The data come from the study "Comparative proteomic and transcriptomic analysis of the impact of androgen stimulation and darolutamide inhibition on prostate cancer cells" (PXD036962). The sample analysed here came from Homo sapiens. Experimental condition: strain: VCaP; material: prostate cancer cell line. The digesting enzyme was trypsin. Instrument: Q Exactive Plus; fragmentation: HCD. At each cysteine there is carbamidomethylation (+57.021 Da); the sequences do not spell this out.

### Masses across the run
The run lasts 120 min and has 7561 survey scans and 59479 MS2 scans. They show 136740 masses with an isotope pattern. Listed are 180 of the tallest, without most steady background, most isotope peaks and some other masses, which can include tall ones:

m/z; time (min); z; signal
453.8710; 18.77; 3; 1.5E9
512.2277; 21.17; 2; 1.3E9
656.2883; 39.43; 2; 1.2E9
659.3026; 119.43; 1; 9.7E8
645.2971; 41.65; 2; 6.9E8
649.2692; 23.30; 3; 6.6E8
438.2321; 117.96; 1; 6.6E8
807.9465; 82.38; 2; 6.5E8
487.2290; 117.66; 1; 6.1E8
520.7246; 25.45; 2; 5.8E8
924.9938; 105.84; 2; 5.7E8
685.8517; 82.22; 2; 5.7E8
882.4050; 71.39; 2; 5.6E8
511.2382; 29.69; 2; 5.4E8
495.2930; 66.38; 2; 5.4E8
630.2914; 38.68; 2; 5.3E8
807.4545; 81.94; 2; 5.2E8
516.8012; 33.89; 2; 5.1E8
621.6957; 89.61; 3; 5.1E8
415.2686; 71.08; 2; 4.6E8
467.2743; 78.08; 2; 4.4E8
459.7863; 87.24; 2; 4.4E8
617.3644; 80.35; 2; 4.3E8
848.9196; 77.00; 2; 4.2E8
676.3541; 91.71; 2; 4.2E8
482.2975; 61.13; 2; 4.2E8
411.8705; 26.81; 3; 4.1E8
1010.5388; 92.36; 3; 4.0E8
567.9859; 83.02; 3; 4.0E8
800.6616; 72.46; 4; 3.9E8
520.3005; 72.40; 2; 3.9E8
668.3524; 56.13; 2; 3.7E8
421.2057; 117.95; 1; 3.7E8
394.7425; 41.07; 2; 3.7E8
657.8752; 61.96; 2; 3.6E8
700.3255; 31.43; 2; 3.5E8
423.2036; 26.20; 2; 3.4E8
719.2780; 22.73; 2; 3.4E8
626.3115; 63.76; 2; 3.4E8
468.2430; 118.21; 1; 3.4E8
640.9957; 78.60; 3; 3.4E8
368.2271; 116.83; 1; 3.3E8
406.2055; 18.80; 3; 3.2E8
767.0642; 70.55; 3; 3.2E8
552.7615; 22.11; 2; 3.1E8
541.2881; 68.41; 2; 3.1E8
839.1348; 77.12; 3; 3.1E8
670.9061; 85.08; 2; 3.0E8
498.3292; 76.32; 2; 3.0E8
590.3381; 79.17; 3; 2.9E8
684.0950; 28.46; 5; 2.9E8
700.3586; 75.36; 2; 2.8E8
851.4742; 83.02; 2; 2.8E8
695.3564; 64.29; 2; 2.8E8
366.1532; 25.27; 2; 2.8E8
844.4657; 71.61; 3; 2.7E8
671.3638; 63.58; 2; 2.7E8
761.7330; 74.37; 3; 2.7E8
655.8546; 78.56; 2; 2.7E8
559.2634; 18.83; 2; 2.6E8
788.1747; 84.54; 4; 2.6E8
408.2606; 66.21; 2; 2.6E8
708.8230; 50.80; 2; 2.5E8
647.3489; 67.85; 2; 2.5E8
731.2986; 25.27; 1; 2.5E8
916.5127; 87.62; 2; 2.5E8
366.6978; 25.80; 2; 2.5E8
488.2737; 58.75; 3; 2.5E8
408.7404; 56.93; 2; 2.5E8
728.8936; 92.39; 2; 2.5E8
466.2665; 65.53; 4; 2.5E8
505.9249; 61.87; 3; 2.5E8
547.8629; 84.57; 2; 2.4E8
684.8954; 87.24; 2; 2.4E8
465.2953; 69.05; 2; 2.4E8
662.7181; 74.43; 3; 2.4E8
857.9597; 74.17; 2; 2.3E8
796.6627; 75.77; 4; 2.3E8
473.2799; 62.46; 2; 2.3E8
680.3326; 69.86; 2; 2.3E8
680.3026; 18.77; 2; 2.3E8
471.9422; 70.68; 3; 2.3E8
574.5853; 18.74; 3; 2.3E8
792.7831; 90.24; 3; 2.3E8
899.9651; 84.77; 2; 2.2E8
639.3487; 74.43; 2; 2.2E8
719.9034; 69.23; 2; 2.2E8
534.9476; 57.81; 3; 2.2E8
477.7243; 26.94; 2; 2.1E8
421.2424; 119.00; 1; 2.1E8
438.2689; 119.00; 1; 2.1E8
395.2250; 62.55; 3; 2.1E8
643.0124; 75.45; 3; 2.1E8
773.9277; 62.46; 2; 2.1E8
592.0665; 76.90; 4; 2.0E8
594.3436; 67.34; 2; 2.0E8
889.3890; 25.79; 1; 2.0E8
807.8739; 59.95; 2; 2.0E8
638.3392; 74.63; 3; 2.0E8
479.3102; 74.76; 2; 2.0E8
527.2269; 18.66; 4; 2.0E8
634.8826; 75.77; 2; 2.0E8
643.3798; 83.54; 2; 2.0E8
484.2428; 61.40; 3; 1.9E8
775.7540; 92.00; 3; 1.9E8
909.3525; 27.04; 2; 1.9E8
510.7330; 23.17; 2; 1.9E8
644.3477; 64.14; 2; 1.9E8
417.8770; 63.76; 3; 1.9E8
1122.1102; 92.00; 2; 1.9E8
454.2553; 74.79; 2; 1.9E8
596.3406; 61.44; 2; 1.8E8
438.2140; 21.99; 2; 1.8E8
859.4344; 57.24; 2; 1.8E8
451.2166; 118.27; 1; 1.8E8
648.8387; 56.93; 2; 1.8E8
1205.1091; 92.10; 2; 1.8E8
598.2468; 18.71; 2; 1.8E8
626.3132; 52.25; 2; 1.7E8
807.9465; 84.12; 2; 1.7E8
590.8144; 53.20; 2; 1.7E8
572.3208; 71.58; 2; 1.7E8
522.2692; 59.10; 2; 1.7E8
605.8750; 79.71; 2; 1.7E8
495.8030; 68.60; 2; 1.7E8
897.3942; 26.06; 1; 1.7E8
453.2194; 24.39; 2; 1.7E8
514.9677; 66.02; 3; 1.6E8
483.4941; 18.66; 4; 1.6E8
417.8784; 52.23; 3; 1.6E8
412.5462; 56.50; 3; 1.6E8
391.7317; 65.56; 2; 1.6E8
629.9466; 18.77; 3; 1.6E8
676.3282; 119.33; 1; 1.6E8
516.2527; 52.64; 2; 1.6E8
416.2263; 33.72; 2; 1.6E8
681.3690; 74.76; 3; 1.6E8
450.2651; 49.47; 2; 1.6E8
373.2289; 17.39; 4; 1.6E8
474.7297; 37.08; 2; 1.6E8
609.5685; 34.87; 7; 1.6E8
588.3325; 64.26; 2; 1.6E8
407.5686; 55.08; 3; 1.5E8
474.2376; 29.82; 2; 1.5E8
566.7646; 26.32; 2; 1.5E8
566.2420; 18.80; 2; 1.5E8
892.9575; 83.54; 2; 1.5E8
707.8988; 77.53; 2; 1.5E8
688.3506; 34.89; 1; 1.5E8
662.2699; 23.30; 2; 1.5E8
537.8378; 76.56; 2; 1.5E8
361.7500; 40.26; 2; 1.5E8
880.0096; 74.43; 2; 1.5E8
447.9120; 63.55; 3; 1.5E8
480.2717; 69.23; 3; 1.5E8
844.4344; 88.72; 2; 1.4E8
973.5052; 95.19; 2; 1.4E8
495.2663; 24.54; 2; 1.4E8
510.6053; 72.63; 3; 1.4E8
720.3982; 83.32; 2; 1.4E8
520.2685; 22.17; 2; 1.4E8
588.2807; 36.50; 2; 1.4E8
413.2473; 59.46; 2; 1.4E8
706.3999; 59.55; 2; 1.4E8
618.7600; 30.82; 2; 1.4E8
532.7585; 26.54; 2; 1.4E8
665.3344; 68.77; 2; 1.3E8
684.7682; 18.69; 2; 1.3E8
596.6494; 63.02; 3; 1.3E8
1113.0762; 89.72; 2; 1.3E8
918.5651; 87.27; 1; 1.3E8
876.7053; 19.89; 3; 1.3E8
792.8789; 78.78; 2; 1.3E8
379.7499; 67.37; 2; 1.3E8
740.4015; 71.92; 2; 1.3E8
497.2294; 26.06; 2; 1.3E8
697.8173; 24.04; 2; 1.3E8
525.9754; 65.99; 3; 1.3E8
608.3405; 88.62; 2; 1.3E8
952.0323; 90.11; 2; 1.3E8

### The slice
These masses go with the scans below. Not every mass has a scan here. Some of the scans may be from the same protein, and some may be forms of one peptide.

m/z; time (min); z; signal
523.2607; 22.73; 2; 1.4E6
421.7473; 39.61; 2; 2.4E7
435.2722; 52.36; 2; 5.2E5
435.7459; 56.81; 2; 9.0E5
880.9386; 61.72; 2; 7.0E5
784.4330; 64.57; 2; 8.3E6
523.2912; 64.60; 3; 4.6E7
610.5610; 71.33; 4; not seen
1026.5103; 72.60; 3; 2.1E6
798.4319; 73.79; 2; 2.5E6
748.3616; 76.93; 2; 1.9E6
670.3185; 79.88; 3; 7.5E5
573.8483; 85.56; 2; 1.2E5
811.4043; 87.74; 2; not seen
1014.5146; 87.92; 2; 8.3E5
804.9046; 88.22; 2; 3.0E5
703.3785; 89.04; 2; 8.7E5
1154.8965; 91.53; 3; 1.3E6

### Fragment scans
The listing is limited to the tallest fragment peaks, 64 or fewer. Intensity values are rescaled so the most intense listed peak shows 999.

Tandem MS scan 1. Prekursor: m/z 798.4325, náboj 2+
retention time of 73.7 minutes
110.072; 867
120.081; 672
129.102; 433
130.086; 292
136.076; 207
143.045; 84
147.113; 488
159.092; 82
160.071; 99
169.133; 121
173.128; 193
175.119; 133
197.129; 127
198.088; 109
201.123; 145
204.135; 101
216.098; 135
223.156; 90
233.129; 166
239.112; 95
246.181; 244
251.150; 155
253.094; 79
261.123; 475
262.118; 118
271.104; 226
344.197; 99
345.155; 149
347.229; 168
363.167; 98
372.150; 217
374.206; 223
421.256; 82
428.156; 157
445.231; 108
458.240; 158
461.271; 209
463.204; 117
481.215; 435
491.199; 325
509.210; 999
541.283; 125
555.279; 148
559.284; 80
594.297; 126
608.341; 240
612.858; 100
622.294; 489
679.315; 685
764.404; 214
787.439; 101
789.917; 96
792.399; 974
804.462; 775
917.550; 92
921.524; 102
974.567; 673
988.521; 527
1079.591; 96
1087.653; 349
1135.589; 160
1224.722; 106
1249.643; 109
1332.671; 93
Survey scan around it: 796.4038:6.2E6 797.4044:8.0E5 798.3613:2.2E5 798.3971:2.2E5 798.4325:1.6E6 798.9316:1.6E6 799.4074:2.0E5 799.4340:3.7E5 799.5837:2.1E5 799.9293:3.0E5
Possible peptides: {"(fo)-GGQTHLGLPVFNTVK": 0.85}
Explained peaks: 110.072 Imm-H | 120.081 Imm-F | 129.102 y1-H2O+ | 130.086 y1-NH3+ | 143.045 b2+ | 147.113 y1+ | 169.133 PV-CO internal | 173.128 TV-CO internal | 197.129 PV internal | 198.088 NT-H2O internal | 201.123 TV internal | 216.098 NT internal | 223.156 HL-CO internal | 239.112 TH internal | 246.181 y2+ | 251.150 HL internal | 253.094 b3-H2O+ | 262.118 FN internal | 271.104 b3+ | 344.197 PVF internal | 345.155 FNT-H2O internal | 347.229 y3+ | 363.167 FNT internal | 372.150 b4+ | 421.256 HLGL internal | 445.231 b9++ | 458.240 PVFN internal | 461.271 y4+ | 481.215 a5+ | 491.199 b5-H2O+ | 509.210 b5+ | 559.284 PVFNT internal | 594.297 a6+ | 608.341 y5+ | 612.858 y11++ | 622.294 b6+ | 679.315 b7+ | 764.404 a8+ | 787.439 y7-NH3+ | 789.917 precursor-NH3++ | 792.399 b8+ | 804.462 y7+ | 917.550 y8+ | 974.567 y9+ | 988.521 b10+ | 1087.653 y10+ | 1135.589 b11+ | 1249.643 b12+ | 1332.671 b13-H2O+

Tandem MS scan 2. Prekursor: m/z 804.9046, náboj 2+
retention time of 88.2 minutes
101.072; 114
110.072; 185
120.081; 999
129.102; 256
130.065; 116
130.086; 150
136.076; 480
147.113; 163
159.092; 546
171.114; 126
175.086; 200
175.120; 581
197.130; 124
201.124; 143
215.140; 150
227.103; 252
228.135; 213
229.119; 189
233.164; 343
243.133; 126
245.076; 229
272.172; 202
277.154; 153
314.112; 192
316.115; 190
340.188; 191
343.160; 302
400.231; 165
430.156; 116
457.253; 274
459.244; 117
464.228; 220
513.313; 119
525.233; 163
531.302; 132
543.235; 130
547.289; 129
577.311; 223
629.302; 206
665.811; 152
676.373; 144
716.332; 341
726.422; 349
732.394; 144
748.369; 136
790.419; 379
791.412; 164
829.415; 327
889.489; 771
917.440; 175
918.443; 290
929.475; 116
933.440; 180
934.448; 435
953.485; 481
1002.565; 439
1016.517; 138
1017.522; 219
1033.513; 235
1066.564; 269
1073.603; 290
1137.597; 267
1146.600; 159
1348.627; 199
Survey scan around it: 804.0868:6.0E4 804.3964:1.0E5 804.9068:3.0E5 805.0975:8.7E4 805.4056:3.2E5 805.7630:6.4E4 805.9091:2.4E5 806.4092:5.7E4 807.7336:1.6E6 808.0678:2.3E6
Possible peptides: {"GGLDEALYNVIAM(ox)AR": 0.99}
Explained peaks: 136.076 Imm-Y | 175.120 y1+ | 228.135 b3+ | 316.115 DEA internal | 343.160 b4+ | 400.231 y4-CH4SO+ | 464.228 y4+ | 513.313 y5-CH4SO+ | 525.233 b6-H2O+ | 543.235 b6+ | 577.311 y5+ | 676.373 y6+ | 726.422 y7-CH4SO+ | 790.419 y7+ | 889.489 y8-CH4SO+ | 933.440 b9+ | 953.485 y8+ | 1002.565 y9-CH4SO+ | 1066.564 y9+ | 1073.603 y10-CH4SO+ | 1137.597 y10+

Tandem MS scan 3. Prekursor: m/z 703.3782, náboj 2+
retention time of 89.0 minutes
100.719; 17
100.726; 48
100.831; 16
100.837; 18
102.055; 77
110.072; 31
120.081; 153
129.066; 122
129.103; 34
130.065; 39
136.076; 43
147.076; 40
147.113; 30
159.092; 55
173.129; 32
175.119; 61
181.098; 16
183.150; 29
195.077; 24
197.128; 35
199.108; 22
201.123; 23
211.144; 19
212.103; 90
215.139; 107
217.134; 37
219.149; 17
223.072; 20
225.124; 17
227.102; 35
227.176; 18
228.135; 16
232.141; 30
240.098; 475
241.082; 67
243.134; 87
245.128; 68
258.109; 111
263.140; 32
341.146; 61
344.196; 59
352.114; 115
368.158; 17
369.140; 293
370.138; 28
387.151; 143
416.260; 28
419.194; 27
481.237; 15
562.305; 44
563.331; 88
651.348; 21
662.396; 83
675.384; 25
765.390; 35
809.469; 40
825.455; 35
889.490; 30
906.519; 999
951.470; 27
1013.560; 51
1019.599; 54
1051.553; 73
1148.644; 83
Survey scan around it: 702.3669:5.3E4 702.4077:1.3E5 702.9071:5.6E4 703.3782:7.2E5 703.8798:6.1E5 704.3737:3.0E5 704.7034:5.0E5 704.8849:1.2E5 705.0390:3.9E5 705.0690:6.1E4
Possible peptides: {"EQEIPFVFALGR": 0.99}
Explained peaks: 102.055 a1+ | 120.081 Imm-F | 175.119 y1+ | 183.150 IP-CO internal | 211.144 IP internal | 215.139 EI-CO internal | 217.134 PF-CO internal | 225.124 EI-H2O internal | 232.141 y2+ | 240.098 b2-H2O+ | 241.082 b2-NH3+ | 243.134 EI internal | 245.128 PF internal | 258.109 b2+ | 344.196 PFV internal | 369.140 b3-H2O+ | 387.151 b3+ | 416.260 y4+ | 562.305 PFVFA internal | 563.331 y5+ | 662.396 y6+ | 675.384 PFVFAL internal | 809.469 y7+ | 889.490 y8-NH3+ | 906.519 y8+ | 1019.599 y9+ | 1148.644 y10+
Looks chimeric with: TEHLGLNWFPNSVENILK/3 at m/z 704.37, with 147.113 y1+ | 368.158 b3+ | 481.237 b4+ | 651.348 b6+ | 765.390 b7+ | 951.470 b8+ | 1013.560 y9+

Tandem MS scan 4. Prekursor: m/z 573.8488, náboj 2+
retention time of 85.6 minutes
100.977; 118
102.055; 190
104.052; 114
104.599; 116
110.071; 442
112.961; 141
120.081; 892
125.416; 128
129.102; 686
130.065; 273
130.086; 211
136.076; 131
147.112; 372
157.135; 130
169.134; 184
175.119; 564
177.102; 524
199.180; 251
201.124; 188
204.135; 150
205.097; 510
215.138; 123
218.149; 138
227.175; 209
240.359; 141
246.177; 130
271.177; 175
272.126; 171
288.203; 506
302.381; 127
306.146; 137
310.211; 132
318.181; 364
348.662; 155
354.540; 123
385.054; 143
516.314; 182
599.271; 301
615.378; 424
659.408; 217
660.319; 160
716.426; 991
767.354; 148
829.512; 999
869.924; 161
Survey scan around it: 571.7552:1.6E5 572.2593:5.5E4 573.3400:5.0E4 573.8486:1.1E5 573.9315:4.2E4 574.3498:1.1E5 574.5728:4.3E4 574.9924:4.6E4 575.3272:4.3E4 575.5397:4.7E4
Possible peptides: {"GFILTVVELR": 0.99}
Explained peaks: 102.055 Imm-E | 120.081 Imm-F | 175.119 y1+ | 177.102 a2+ | 199.180 IL-CO internal | 201.124 TV internal | 205.097 b2+ | 215.138 LT internal | 227.175 IL internal | 271.177 y2-NH3+ | 288.203 y2+ | 318.181 b3+ | 516.314 y4+ | 615.378 y5+ | 716.426 y6+ | 829.512 y7+

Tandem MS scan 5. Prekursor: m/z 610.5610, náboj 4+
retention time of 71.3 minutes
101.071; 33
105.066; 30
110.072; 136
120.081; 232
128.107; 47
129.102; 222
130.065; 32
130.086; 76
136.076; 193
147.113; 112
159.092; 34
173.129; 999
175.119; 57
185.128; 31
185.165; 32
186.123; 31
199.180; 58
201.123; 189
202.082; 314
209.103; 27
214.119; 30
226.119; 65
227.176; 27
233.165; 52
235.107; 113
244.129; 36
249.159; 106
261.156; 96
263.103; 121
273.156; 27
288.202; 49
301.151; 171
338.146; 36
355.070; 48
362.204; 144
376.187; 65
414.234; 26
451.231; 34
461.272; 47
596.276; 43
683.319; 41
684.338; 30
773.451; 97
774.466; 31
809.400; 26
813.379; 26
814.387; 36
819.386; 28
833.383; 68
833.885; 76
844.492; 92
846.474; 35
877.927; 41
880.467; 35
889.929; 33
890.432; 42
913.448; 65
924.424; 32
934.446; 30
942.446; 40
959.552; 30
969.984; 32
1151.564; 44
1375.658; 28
Possible peptides: {"SLSNVIAHEISHSW(diox)TGNLVTNK": 0.85}
Explained peaks: 110.072 Imm-H | 129.102 y1-H2O+ | 130.086 y1-NH3+ | 147.113 y1+ | 159.092 Imm-W | 173.129 a2+ | 185.128 IA internal | 186.123 NV-CO internal | 201.123 b2+ | 202.082 SN internal | 209.103 AH internal | 214.119 NV internal | 244.129 y2-NH3+ | 261.156 y2+ | 301.151 SNV internal | 338.146 AHE internal | 362.204 y3+ | 414.234 LSNV internal | 451.231 IAHE internal | 461.272 y4+ | 809.400 y14++ | 846.474 y8+ | 877.927 y15++ | 913.448 y16++ | 969.984 y17++ | 1151.564 y10+ | 1375.658 y12+

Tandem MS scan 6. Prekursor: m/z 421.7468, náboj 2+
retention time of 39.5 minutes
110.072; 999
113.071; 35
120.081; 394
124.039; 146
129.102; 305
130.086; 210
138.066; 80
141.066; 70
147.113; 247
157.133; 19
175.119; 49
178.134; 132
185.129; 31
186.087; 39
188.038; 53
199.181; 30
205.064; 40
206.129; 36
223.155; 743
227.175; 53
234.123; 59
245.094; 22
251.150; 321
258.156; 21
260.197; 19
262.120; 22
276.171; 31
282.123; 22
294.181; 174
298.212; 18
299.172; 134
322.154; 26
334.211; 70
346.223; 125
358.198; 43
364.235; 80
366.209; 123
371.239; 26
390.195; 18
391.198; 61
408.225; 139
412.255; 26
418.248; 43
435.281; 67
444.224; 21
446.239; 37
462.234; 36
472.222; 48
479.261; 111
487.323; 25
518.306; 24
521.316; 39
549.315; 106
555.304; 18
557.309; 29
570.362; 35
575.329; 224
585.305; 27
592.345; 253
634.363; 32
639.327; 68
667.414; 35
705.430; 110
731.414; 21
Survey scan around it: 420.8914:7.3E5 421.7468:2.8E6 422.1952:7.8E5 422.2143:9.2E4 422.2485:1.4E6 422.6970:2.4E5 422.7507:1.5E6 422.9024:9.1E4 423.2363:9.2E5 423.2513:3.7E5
Possible peptides: {"HILANFK": 0.99}
Explained peaks: 110.072 Imm-H | 120.081 Imm-F | 129.102 y1-H2O+ | 130.086 y1-NH3+ | 147.113 y1+ | 157.133 LA-CO internal | 185.129 LA internal | 186.087 AN internal | 199.181 IL-CO internal | 223.155 a2+ | 227.175 IL internal | 234.123 NF-CO internal | 251.150 b2+ | 262.120 NF internal | 276.171 y2-H2O+ | 294.181 y2+ | 298.212 ILA internal | 299.172 LAN internal | 346.223 b3-H2O+ | 364.235 b3+ | 391.198 y3-NH3+ | 408.225 y3+ | 412.255 ILAN internal | 446.239 LANF internal | 462.234 y4-NH3+ | 479.261 y4+ | 521.316 a5+ | 549.315 b5+ | 592.345 y5+ | 705.430 y6+

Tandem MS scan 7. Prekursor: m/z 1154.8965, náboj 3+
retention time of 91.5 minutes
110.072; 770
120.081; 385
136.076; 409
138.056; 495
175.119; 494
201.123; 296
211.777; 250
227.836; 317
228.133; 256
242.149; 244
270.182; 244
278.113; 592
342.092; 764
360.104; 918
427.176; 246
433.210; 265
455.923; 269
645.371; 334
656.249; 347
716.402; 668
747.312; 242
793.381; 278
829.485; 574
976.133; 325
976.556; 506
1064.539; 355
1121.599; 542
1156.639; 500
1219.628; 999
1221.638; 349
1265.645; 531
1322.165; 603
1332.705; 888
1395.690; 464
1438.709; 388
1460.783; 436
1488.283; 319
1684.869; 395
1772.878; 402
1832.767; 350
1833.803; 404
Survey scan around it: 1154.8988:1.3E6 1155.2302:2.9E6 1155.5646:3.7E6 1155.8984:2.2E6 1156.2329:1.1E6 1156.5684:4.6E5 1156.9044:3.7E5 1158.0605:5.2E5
Possible peptides: {"EDDLNSFNATDLKDLSSHQLNEFLAQTLQR": 0.90}
Explained peaks: 110.072 Imm-H | 120.081 Imm-F | 175.119 y1+ | 201.123 LS internal | 228.133 LN internal | 242.149 QL internal | 342.092 b3-H2O+ | 360.104 b3+ | 645.371 y5+ | 656.249 b6-H2O+ | 716.402 y6+ | 829.485 y7+ | 976.556 y8+ | 1219.628 y10+ | 1332.705 y11+ | 1438.709 y25++ | 1460.783 y12+ | 1684.869 y14+

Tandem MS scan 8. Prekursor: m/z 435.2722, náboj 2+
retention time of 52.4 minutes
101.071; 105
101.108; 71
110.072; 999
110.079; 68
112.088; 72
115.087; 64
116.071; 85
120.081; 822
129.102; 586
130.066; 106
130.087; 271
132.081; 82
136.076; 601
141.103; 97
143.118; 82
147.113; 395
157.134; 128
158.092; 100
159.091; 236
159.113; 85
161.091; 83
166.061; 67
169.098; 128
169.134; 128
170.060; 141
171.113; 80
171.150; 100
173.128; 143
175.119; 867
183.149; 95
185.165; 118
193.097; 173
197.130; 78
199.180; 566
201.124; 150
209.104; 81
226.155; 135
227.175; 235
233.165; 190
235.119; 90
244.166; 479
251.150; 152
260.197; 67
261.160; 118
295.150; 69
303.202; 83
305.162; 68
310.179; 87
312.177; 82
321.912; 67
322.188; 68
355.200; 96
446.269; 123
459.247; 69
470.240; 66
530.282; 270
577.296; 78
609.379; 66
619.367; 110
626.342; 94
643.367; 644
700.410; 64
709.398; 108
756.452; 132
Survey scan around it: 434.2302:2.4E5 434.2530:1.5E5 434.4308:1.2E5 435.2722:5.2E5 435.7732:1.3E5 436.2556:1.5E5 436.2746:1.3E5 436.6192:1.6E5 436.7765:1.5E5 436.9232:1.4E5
Possible peptides: {"IILAFHR": 0.99}
Explained peaks: 110.072 Imm-H | 112.088 Imm-R-NH3 | 120.081 Imm-F | 158.092 y1-NH3+ | 175.119 y1+ | 199.180 a2+ | 227.175 b2+ | 295.150 y2-NH3+ | 312.177 y2+ | 322.188 y5++ | 459.247 y3+ | 530.282 y4+ | 626.342 y5-NH3+ | 643.367 y5+ | 756.452 y6+

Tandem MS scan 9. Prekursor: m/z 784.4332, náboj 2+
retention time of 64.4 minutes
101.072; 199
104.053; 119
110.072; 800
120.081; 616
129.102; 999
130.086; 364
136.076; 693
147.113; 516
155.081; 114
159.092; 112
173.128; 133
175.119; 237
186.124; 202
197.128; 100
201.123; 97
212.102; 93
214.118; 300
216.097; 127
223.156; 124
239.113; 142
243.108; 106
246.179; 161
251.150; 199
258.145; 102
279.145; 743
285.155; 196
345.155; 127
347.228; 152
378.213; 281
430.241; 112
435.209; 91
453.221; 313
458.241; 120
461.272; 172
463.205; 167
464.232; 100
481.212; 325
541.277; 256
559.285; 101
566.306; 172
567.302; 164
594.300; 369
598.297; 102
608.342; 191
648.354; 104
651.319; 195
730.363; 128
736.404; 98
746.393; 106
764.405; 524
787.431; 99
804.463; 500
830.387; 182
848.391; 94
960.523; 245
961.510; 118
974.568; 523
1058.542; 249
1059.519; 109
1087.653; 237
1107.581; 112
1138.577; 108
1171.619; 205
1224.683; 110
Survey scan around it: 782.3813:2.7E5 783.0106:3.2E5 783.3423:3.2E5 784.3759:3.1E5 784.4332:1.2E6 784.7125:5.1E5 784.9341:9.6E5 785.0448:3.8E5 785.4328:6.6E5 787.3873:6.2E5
Compared with scan 1, the neutral mass is about 28.00 Da lighter. Shared peaks include that scan's y1+, y2+, y3+, y4+, y5+, y7+, y9+ and y10+. Shifted by that mass: that scan's b3+ to 243.108, b5+ to 481.212, b6+ to 594.300, b7+ to 651.319, b8+ to 764.405.
Possible peptides: {"GGQTHLGLPVFNTVK": 0.99}
Explained peaks: 101.072 Imm-Q | 110.072 Imm-H | 120.081 Imm-F | 129.102 y1-H2O+ | 130.086 y1-NH3+ | 147.113 y1+ | 173.128 TV-CO internal | 197.128 PV internal | 201.123 TV internal | 216.097 NT internal | 223.156 HL-CO internal | 239.113 TH internal | 243.108 b3+ | 246.179 y2+ | 251.150 HL internal | 347.228 y3+ | 453.221 a5+ | 458.241 PVFN internal | 461.272 y4+ | 463.205 b5-H2O+ | 481.212 b5+ | 559.285 PVFNT internal | 566.306 a6+ | 594.300 b6+ | 608.342 y5+ | 651.319 b7+ | 746.393 b8-H2O+ | 764.405 b8+ | 787.431 y7-NH3+ | 804.463 y7+ | 960.523 b10+ | 974.568 y9+ | 1087.653 y10+ | 1107.581 b11+
Looks chimeric with: NVALLSQLYHSPAR/2 at m/z 784.93, with 175.119 y1+ | 214.118 b2+ | 285.155 b3+ | 430.241 y4+ | 567.302 y5+ | 730.363 y6+ | 1058.542 y9+ | 1171.619 y10+

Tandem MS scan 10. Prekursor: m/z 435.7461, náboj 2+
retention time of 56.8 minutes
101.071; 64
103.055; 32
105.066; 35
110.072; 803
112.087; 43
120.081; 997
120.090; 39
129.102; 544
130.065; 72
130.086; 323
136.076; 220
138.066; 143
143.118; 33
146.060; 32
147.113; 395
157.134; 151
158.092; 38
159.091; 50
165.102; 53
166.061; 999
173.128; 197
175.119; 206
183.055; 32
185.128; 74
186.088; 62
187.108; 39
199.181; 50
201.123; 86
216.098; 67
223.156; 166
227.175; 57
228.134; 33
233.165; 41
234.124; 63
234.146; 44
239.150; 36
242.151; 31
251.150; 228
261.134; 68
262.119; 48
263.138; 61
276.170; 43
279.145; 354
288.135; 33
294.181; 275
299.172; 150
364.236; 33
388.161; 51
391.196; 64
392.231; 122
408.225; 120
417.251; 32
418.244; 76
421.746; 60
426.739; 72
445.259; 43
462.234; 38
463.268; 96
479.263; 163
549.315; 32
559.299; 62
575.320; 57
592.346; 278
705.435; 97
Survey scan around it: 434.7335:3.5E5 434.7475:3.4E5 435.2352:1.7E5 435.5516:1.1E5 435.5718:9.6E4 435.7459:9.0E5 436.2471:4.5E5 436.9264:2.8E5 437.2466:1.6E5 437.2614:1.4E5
Relative to scan 6, this peptide measures about 28.00 Da heavier. Shared peaks include scan 6's y1+, y2+, y3+, y4+, y5+ and y6+. Moved by the same mass: scan 6's b2+ to 279.145, b3+ to 392.231.
Possible peptides: {"(fo)-HILANFK": 0.90}
Explained peaks: 110.072 Imm-H | 120.081 Imm-F | 129.102 y1-H2O+ | 130.086 y1-NH3+ | 138.066 a1+ | 147.113 y1+ | 157.134 LA-CO internal | 158.092 AN-CO internal | 166.061 b1+ | 185.128 LA internal | 186.088 AN internal | 199.181 IL-CO internal | 227.175 IL internal | 234.124 NF-CO internal | 251.150 a2+ | 261.134 b2-H2O+ | 262.119 NF internal | 276.170 y2-H2O+ | 279.145 b2+ | 294.181 y2+ | 299.172 LAN internal | 364.236 a3+ | 391.196 y3-NH3+ | 392.231 b3+ | 408.225 y3+ | 426.739 precursor-H2O++ | 445.259 b4-H2O+ | 462.234 y4-NH3+ | 463.268 b4+ | 479.263 y4+ | 559.299 b5-H2O+ | 575.320 y5-NH3+ | 592.346 y5+ | 705.435 y6+

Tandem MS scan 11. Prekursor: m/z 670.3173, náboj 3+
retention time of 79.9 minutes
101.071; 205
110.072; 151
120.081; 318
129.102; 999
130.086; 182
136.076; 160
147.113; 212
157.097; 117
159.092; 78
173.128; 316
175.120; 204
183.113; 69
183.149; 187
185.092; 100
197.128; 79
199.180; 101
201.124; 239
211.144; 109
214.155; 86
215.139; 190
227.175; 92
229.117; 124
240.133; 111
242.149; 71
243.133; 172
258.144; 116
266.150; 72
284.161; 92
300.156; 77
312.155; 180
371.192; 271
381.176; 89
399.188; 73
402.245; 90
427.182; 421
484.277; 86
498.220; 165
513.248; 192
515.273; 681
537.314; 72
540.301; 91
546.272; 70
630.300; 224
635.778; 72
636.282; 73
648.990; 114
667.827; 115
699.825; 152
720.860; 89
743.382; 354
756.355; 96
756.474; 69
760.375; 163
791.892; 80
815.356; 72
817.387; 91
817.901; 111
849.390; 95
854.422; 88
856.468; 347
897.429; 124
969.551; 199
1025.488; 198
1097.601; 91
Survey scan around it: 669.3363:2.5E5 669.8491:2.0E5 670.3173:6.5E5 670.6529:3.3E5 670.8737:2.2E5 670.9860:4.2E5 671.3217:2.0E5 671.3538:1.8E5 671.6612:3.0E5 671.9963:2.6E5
Possible peptides: {"(pyro)-QSIDALKDWFRDEM(ox)QK": 0.90}
Explained peaks: 101.071 Imm-Q | 120.081 Imm-F | 129.102 y1-H2O+ | 130.086 y1-NH3+ | 147.113 y1+ | 159.092 Imm-W | 258.144 y2-NH3+ | 284.161 a3+ | 300.156 IDA internal | 312.155 b3+ | 399.188 a4+ | 427.182 b4+ | 498.220 b5+ | 635.778 y9++ | 636.282 y9++ M+1 | 648.990 precursor-CH4SO+++ | 667.827 y10-CH4SO++ | 699.825 y10++ | 791.892 y12++ | 849.390 y13++ | 854.422 b8+ | 897.429 y14-NH3++

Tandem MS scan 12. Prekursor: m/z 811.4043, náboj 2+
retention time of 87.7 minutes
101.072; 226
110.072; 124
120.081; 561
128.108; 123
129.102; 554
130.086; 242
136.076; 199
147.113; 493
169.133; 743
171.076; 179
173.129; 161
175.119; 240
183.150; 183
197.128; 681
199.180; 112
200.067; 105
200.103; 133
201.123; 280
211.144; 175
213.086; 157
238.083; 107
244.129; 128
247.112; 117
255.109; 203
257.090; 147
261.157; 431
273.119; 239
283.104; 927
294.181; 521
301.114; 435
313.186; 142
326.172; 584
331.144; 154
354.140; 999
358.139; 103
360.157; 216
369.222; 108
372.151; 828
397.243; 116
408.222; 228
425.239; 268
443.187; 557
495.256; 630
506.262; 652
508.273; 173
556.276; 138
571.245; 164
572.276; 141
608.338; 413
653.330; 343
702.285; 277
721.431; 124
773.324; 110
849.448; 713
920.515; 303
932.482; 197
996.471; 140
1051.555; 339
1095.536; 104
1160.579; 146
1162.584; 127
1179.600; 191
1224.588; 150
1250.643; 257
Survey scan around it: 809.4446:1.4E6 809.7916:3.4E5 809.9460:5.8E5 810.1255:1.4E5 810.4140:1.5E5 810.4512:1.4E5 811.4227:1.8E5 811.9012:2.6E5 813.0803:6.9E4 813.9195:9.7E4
Possible peptides: {"(fo)-GNTAAQMAQILSFNK": 0.90}
Explained peaks: 101.072 Imm-Q | 120.081 Imm-F | 129.102 y1-H2O+ | 130.086 y1-NH3+ | 147.113 y1+ | 173.129 LS-CO internal | 200.067 b2+ | 200.103 AQ internal | 201.123 LS internal | 244.129 y2-NH3+ | 261.157 y2+ | 273.119 a3+ | 283.104 b3-H2O+ | 301.114 b3+ | 313.186 AQI internal | 331.144 AQM internal | 354.140 b4-H2O+ | 372.151 b4+ | 408.222 y3+ | 425.239 y7++ | 443.187 b5+ | 495.256 y4+ | 571.245 b6+ | 608.338 y5+ | 702.285 b7+ | 721.431 y6+ | 773.324 b8+ | 920.515 y8+ | 1051.555 y9+ | 1162.584 y10-NH3+ | 1179.600 y10+ | 1250.643 y11+

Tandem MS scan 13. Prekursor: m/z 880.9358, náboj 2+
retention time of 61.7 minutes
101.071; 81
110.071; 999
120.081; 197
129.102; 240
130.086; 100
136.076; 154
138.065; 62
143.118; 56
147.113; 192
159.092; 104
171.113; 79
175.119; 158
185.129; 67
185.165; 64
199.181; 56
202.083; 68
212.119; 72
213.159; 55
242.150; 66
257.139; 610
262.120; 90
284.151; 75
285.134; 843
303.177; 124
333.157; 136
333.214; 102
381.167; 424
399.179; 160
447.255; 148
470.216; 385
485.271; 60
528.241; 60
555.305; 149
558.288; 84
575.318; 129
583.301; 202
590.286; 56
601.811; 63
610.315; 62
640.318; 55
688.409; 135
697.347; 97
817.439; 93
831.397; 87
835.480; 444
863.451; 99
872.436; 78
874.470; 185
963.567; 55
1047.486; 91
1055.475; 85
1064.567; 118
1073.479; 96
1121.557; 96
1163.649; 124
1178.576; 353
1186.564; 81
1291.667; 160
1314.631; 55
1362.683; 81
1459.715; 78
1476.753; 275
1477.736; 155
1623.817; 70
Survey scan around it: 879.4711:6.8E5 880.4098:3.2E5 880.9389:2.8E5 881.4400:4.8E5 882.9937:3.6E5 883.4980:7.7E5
Possible peptides: {"HFNALGGW(kyn)GELQNSVK": 0.90}
Explained peaks: 101.071 Imm-Q | 110.071 Imm-H | 120.081 Imm-F | 129.102 y1-H2O+ | 130.086 y1-NH3+ | 143.118 LG-CO internal | 147.113 y1+ | 159.092 Imm-W | 171.113 LG internal | 185.129 AL internal | 202.083 NS internal | 242.150 LQ internal | 257.139 a2+ | 262.120 FN internal | 285.134 b2+ | 333.157 FNA internal | 333.214 y3+ | 381.167 b3-H2O+ | 399.179 b3+ | 447.255 y4+ | 470.216 b4+ | 528.241 b10-H2O++ | 555.305 a5+ | 558.288 y5-NH3+ | 575.318 y5+ | 583.301 b5+ | 640.318 b6+ | 688.409 y6+ | 697.347 b7+ | 817.439 y7+ | 872.436 precursor-NH3++ | 874.470 y8+ | 1055.475 b10-H2O+ | 1073.479 b10+ | 1121.557 y10+ | 1178.576 y11+ | 1186.564 b11+ | 1291.667 y12+ | 1314.631 b12+ | 1362.683 y13+ | 1459.715 y14-NH3+ | 1476.753 y14+ | 1623.817 y15+

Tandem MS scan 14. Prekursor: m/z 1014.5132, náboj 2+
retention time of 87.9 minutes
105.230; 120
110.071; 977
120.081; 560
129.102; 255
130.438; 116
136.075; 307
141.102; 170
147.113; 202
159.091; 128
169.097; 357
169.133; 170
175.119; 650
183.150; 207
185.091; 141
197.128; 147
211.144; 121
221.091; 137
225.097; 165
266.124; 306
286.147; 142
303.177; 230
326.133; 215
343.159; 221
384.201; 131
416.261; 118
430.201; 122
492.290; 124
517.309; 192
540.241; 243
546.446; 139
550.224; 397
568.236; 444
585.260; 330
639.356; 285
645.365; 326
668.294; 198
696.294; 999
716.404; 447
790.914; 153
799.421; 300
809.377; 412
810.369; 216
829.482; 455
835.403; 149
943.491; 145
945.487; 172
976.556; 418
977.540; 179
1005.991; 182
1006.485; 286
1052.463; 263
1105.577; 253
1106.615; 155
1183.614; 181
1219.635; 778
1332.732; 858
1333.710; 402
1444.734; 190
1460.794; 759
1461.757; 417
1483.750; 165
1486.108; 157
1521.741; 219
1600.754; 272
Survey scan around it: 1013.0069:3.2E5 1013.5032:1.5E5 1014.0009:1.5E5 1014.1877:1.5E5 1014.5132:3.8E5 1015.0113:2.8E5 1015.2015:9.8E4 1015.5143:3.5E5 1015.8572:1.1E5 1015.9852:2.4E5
Compared with scan 7, this peptide measures about 1434.66 Da lighter. Shared peaks include scan 7's y1+, y5+, y6+, y7+, y8+, y10+, y11+ and y12+.
Possible peptides: {"(fo)-DLSSHQLNEFLAQTLQR": 0.85}
Explained peaks: 110.071 Imm-H | 120.081 Imm-F | 175.119 y1+ | 225.097 SH internal | 266.124 HQ internal | 286.147 y2-NH3+ | 303.177 y2+ | 326.133 b3-H2O+ | 416.261 y3+ | 517.309 y4+ | 540.241 a5+ | 550.224 b5-H2O+ | 568.236 b5+ | 645.365 y5+ | 668.294 a6+ | 696.294 b6+ | 716.404 y6+ | 790.914 y13-NH3++ | 799.421 y13++ | 809.377 b7+ | 829.482 y7+ | 976.556 y8+ | 1005.991 precursor-NH3++ | 1006.485 precursor-NH3++ M+1 | 1052.463 b9+ | 1219.635 y10+ | 1332.732 y11+ | 1460.794 y12+

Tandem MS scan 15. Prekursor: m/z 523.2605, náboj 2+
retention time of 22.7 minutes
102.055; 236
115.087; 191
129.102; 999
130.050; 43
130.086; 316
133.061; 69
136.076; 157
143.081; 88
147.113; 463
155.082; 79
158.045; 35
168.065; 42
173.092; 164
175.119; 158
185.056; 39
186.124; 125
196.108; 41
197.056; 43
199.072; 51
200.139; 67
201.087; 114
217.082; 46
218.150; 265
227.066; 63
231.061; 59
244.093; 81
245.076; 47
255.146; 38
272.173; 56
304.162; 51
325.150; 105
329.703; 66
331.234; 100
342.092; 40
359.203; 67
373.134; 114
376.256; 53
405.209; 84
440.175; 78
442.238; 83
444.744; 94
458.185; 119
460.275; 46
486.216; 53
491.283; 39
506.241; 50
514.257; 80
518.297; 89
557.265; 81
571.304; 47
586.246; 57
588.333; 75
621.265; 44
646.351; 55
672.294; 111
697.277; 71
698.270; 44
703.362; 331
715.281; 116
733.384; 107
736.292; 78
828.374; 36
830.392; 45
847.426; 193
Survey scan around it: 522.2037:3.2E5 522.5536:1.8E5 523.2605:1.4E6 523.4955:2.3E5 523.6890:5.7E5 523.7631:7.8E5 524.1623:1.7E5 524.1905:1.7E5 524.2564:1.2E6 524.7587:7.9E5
Possible peptides: {"(fo)-EGKDQELAK": 0.85}
Explained peaks: 102.055 Imm-E | 129.102 y1-H2O+ | 130.050 a1+ | 130.086 y1-NH3+ | 147.113 y1+ | 158.045 b1+ | 197.056 b2-H2O+ | 200.139 y2-H2O+ | 218.150 y2+ | 325.150 b3-H2O+ | 331.234 y3+ | 373.134 DQE internal | 440.175 b4-H2O+ | 444.744 y8++ | 458.185 b4+ | 460.275 y4+ | 486.216 DQEL internal | 514.257 precursor-H2O++ | 571.304 y5-NH3+ | 586.246 b5+ | 588.333 y5+ | 697.277 b6-H2O+ | 703.362 y6+ | 715.281 b6+ | 828.374 b7+

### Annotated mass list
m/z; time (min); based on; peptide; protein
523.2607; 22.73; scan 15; (fo)-EGKDQELAK; NUMA1
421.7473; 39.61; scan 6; HILANFK; TPT1 (or a close relative)
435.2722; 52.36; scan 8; IILAFHR; COG8
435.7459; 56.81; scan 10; (fo)-HILANFK; TPT1 (or a close relative)
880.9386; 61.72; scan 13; HFNALGGW(kyn)GELQNSVK; LTA4H
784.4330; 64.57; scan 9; GGQTHLGLPVFNTVK; SUCLG1
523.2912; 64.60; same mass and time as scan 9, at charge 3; GGQTHLGLPVFNTVK; SUCLG1
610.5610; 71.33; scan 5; SLSNVIAHEISHSW(diox)TGNLVTNK; LTA4H
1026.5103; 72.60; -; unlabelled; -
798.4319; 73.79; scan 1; (fo)-GGQTHLGLPVFNTVK; SUCLG1
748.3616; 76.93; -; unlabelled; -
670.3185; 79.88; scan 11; (pyro)-QSIDALKDWFRDEM(ox)QK; EIF5B
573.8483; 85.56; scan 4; GFILTVVELR; STAP2
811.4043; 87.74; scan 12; (fo)-GNTAAQMAQILSFNK; SERPINB6
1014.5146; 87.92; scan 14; (fo)-DLSSHQLNEFLAQTLQR; LTA4H
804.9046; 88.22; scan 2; GGLDEALYNVIAM(ox)AR; SECISBP2L
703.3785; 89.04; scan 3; EQEIPFVFALGR; SECISBP2L
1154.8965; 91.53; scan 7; EDDLNSFNATDLKDLSSHQLNEFLAQTLQR; LTA4H

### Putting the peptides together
- Scans 2 and 3: 2 peptides of Selenocysteine insertion sequence-binding protein 2-like (SECISBP2L, Q93073). These scans cover residues 750-776 of its 1101 residues.
- Scans 5, 7, 13 and 14: 4 peptides of Leukotriene A-4 hydrolase (LTA4H, P09960). These scans cover residues 289-310, 340-355 and 481-510 of its 611 residues.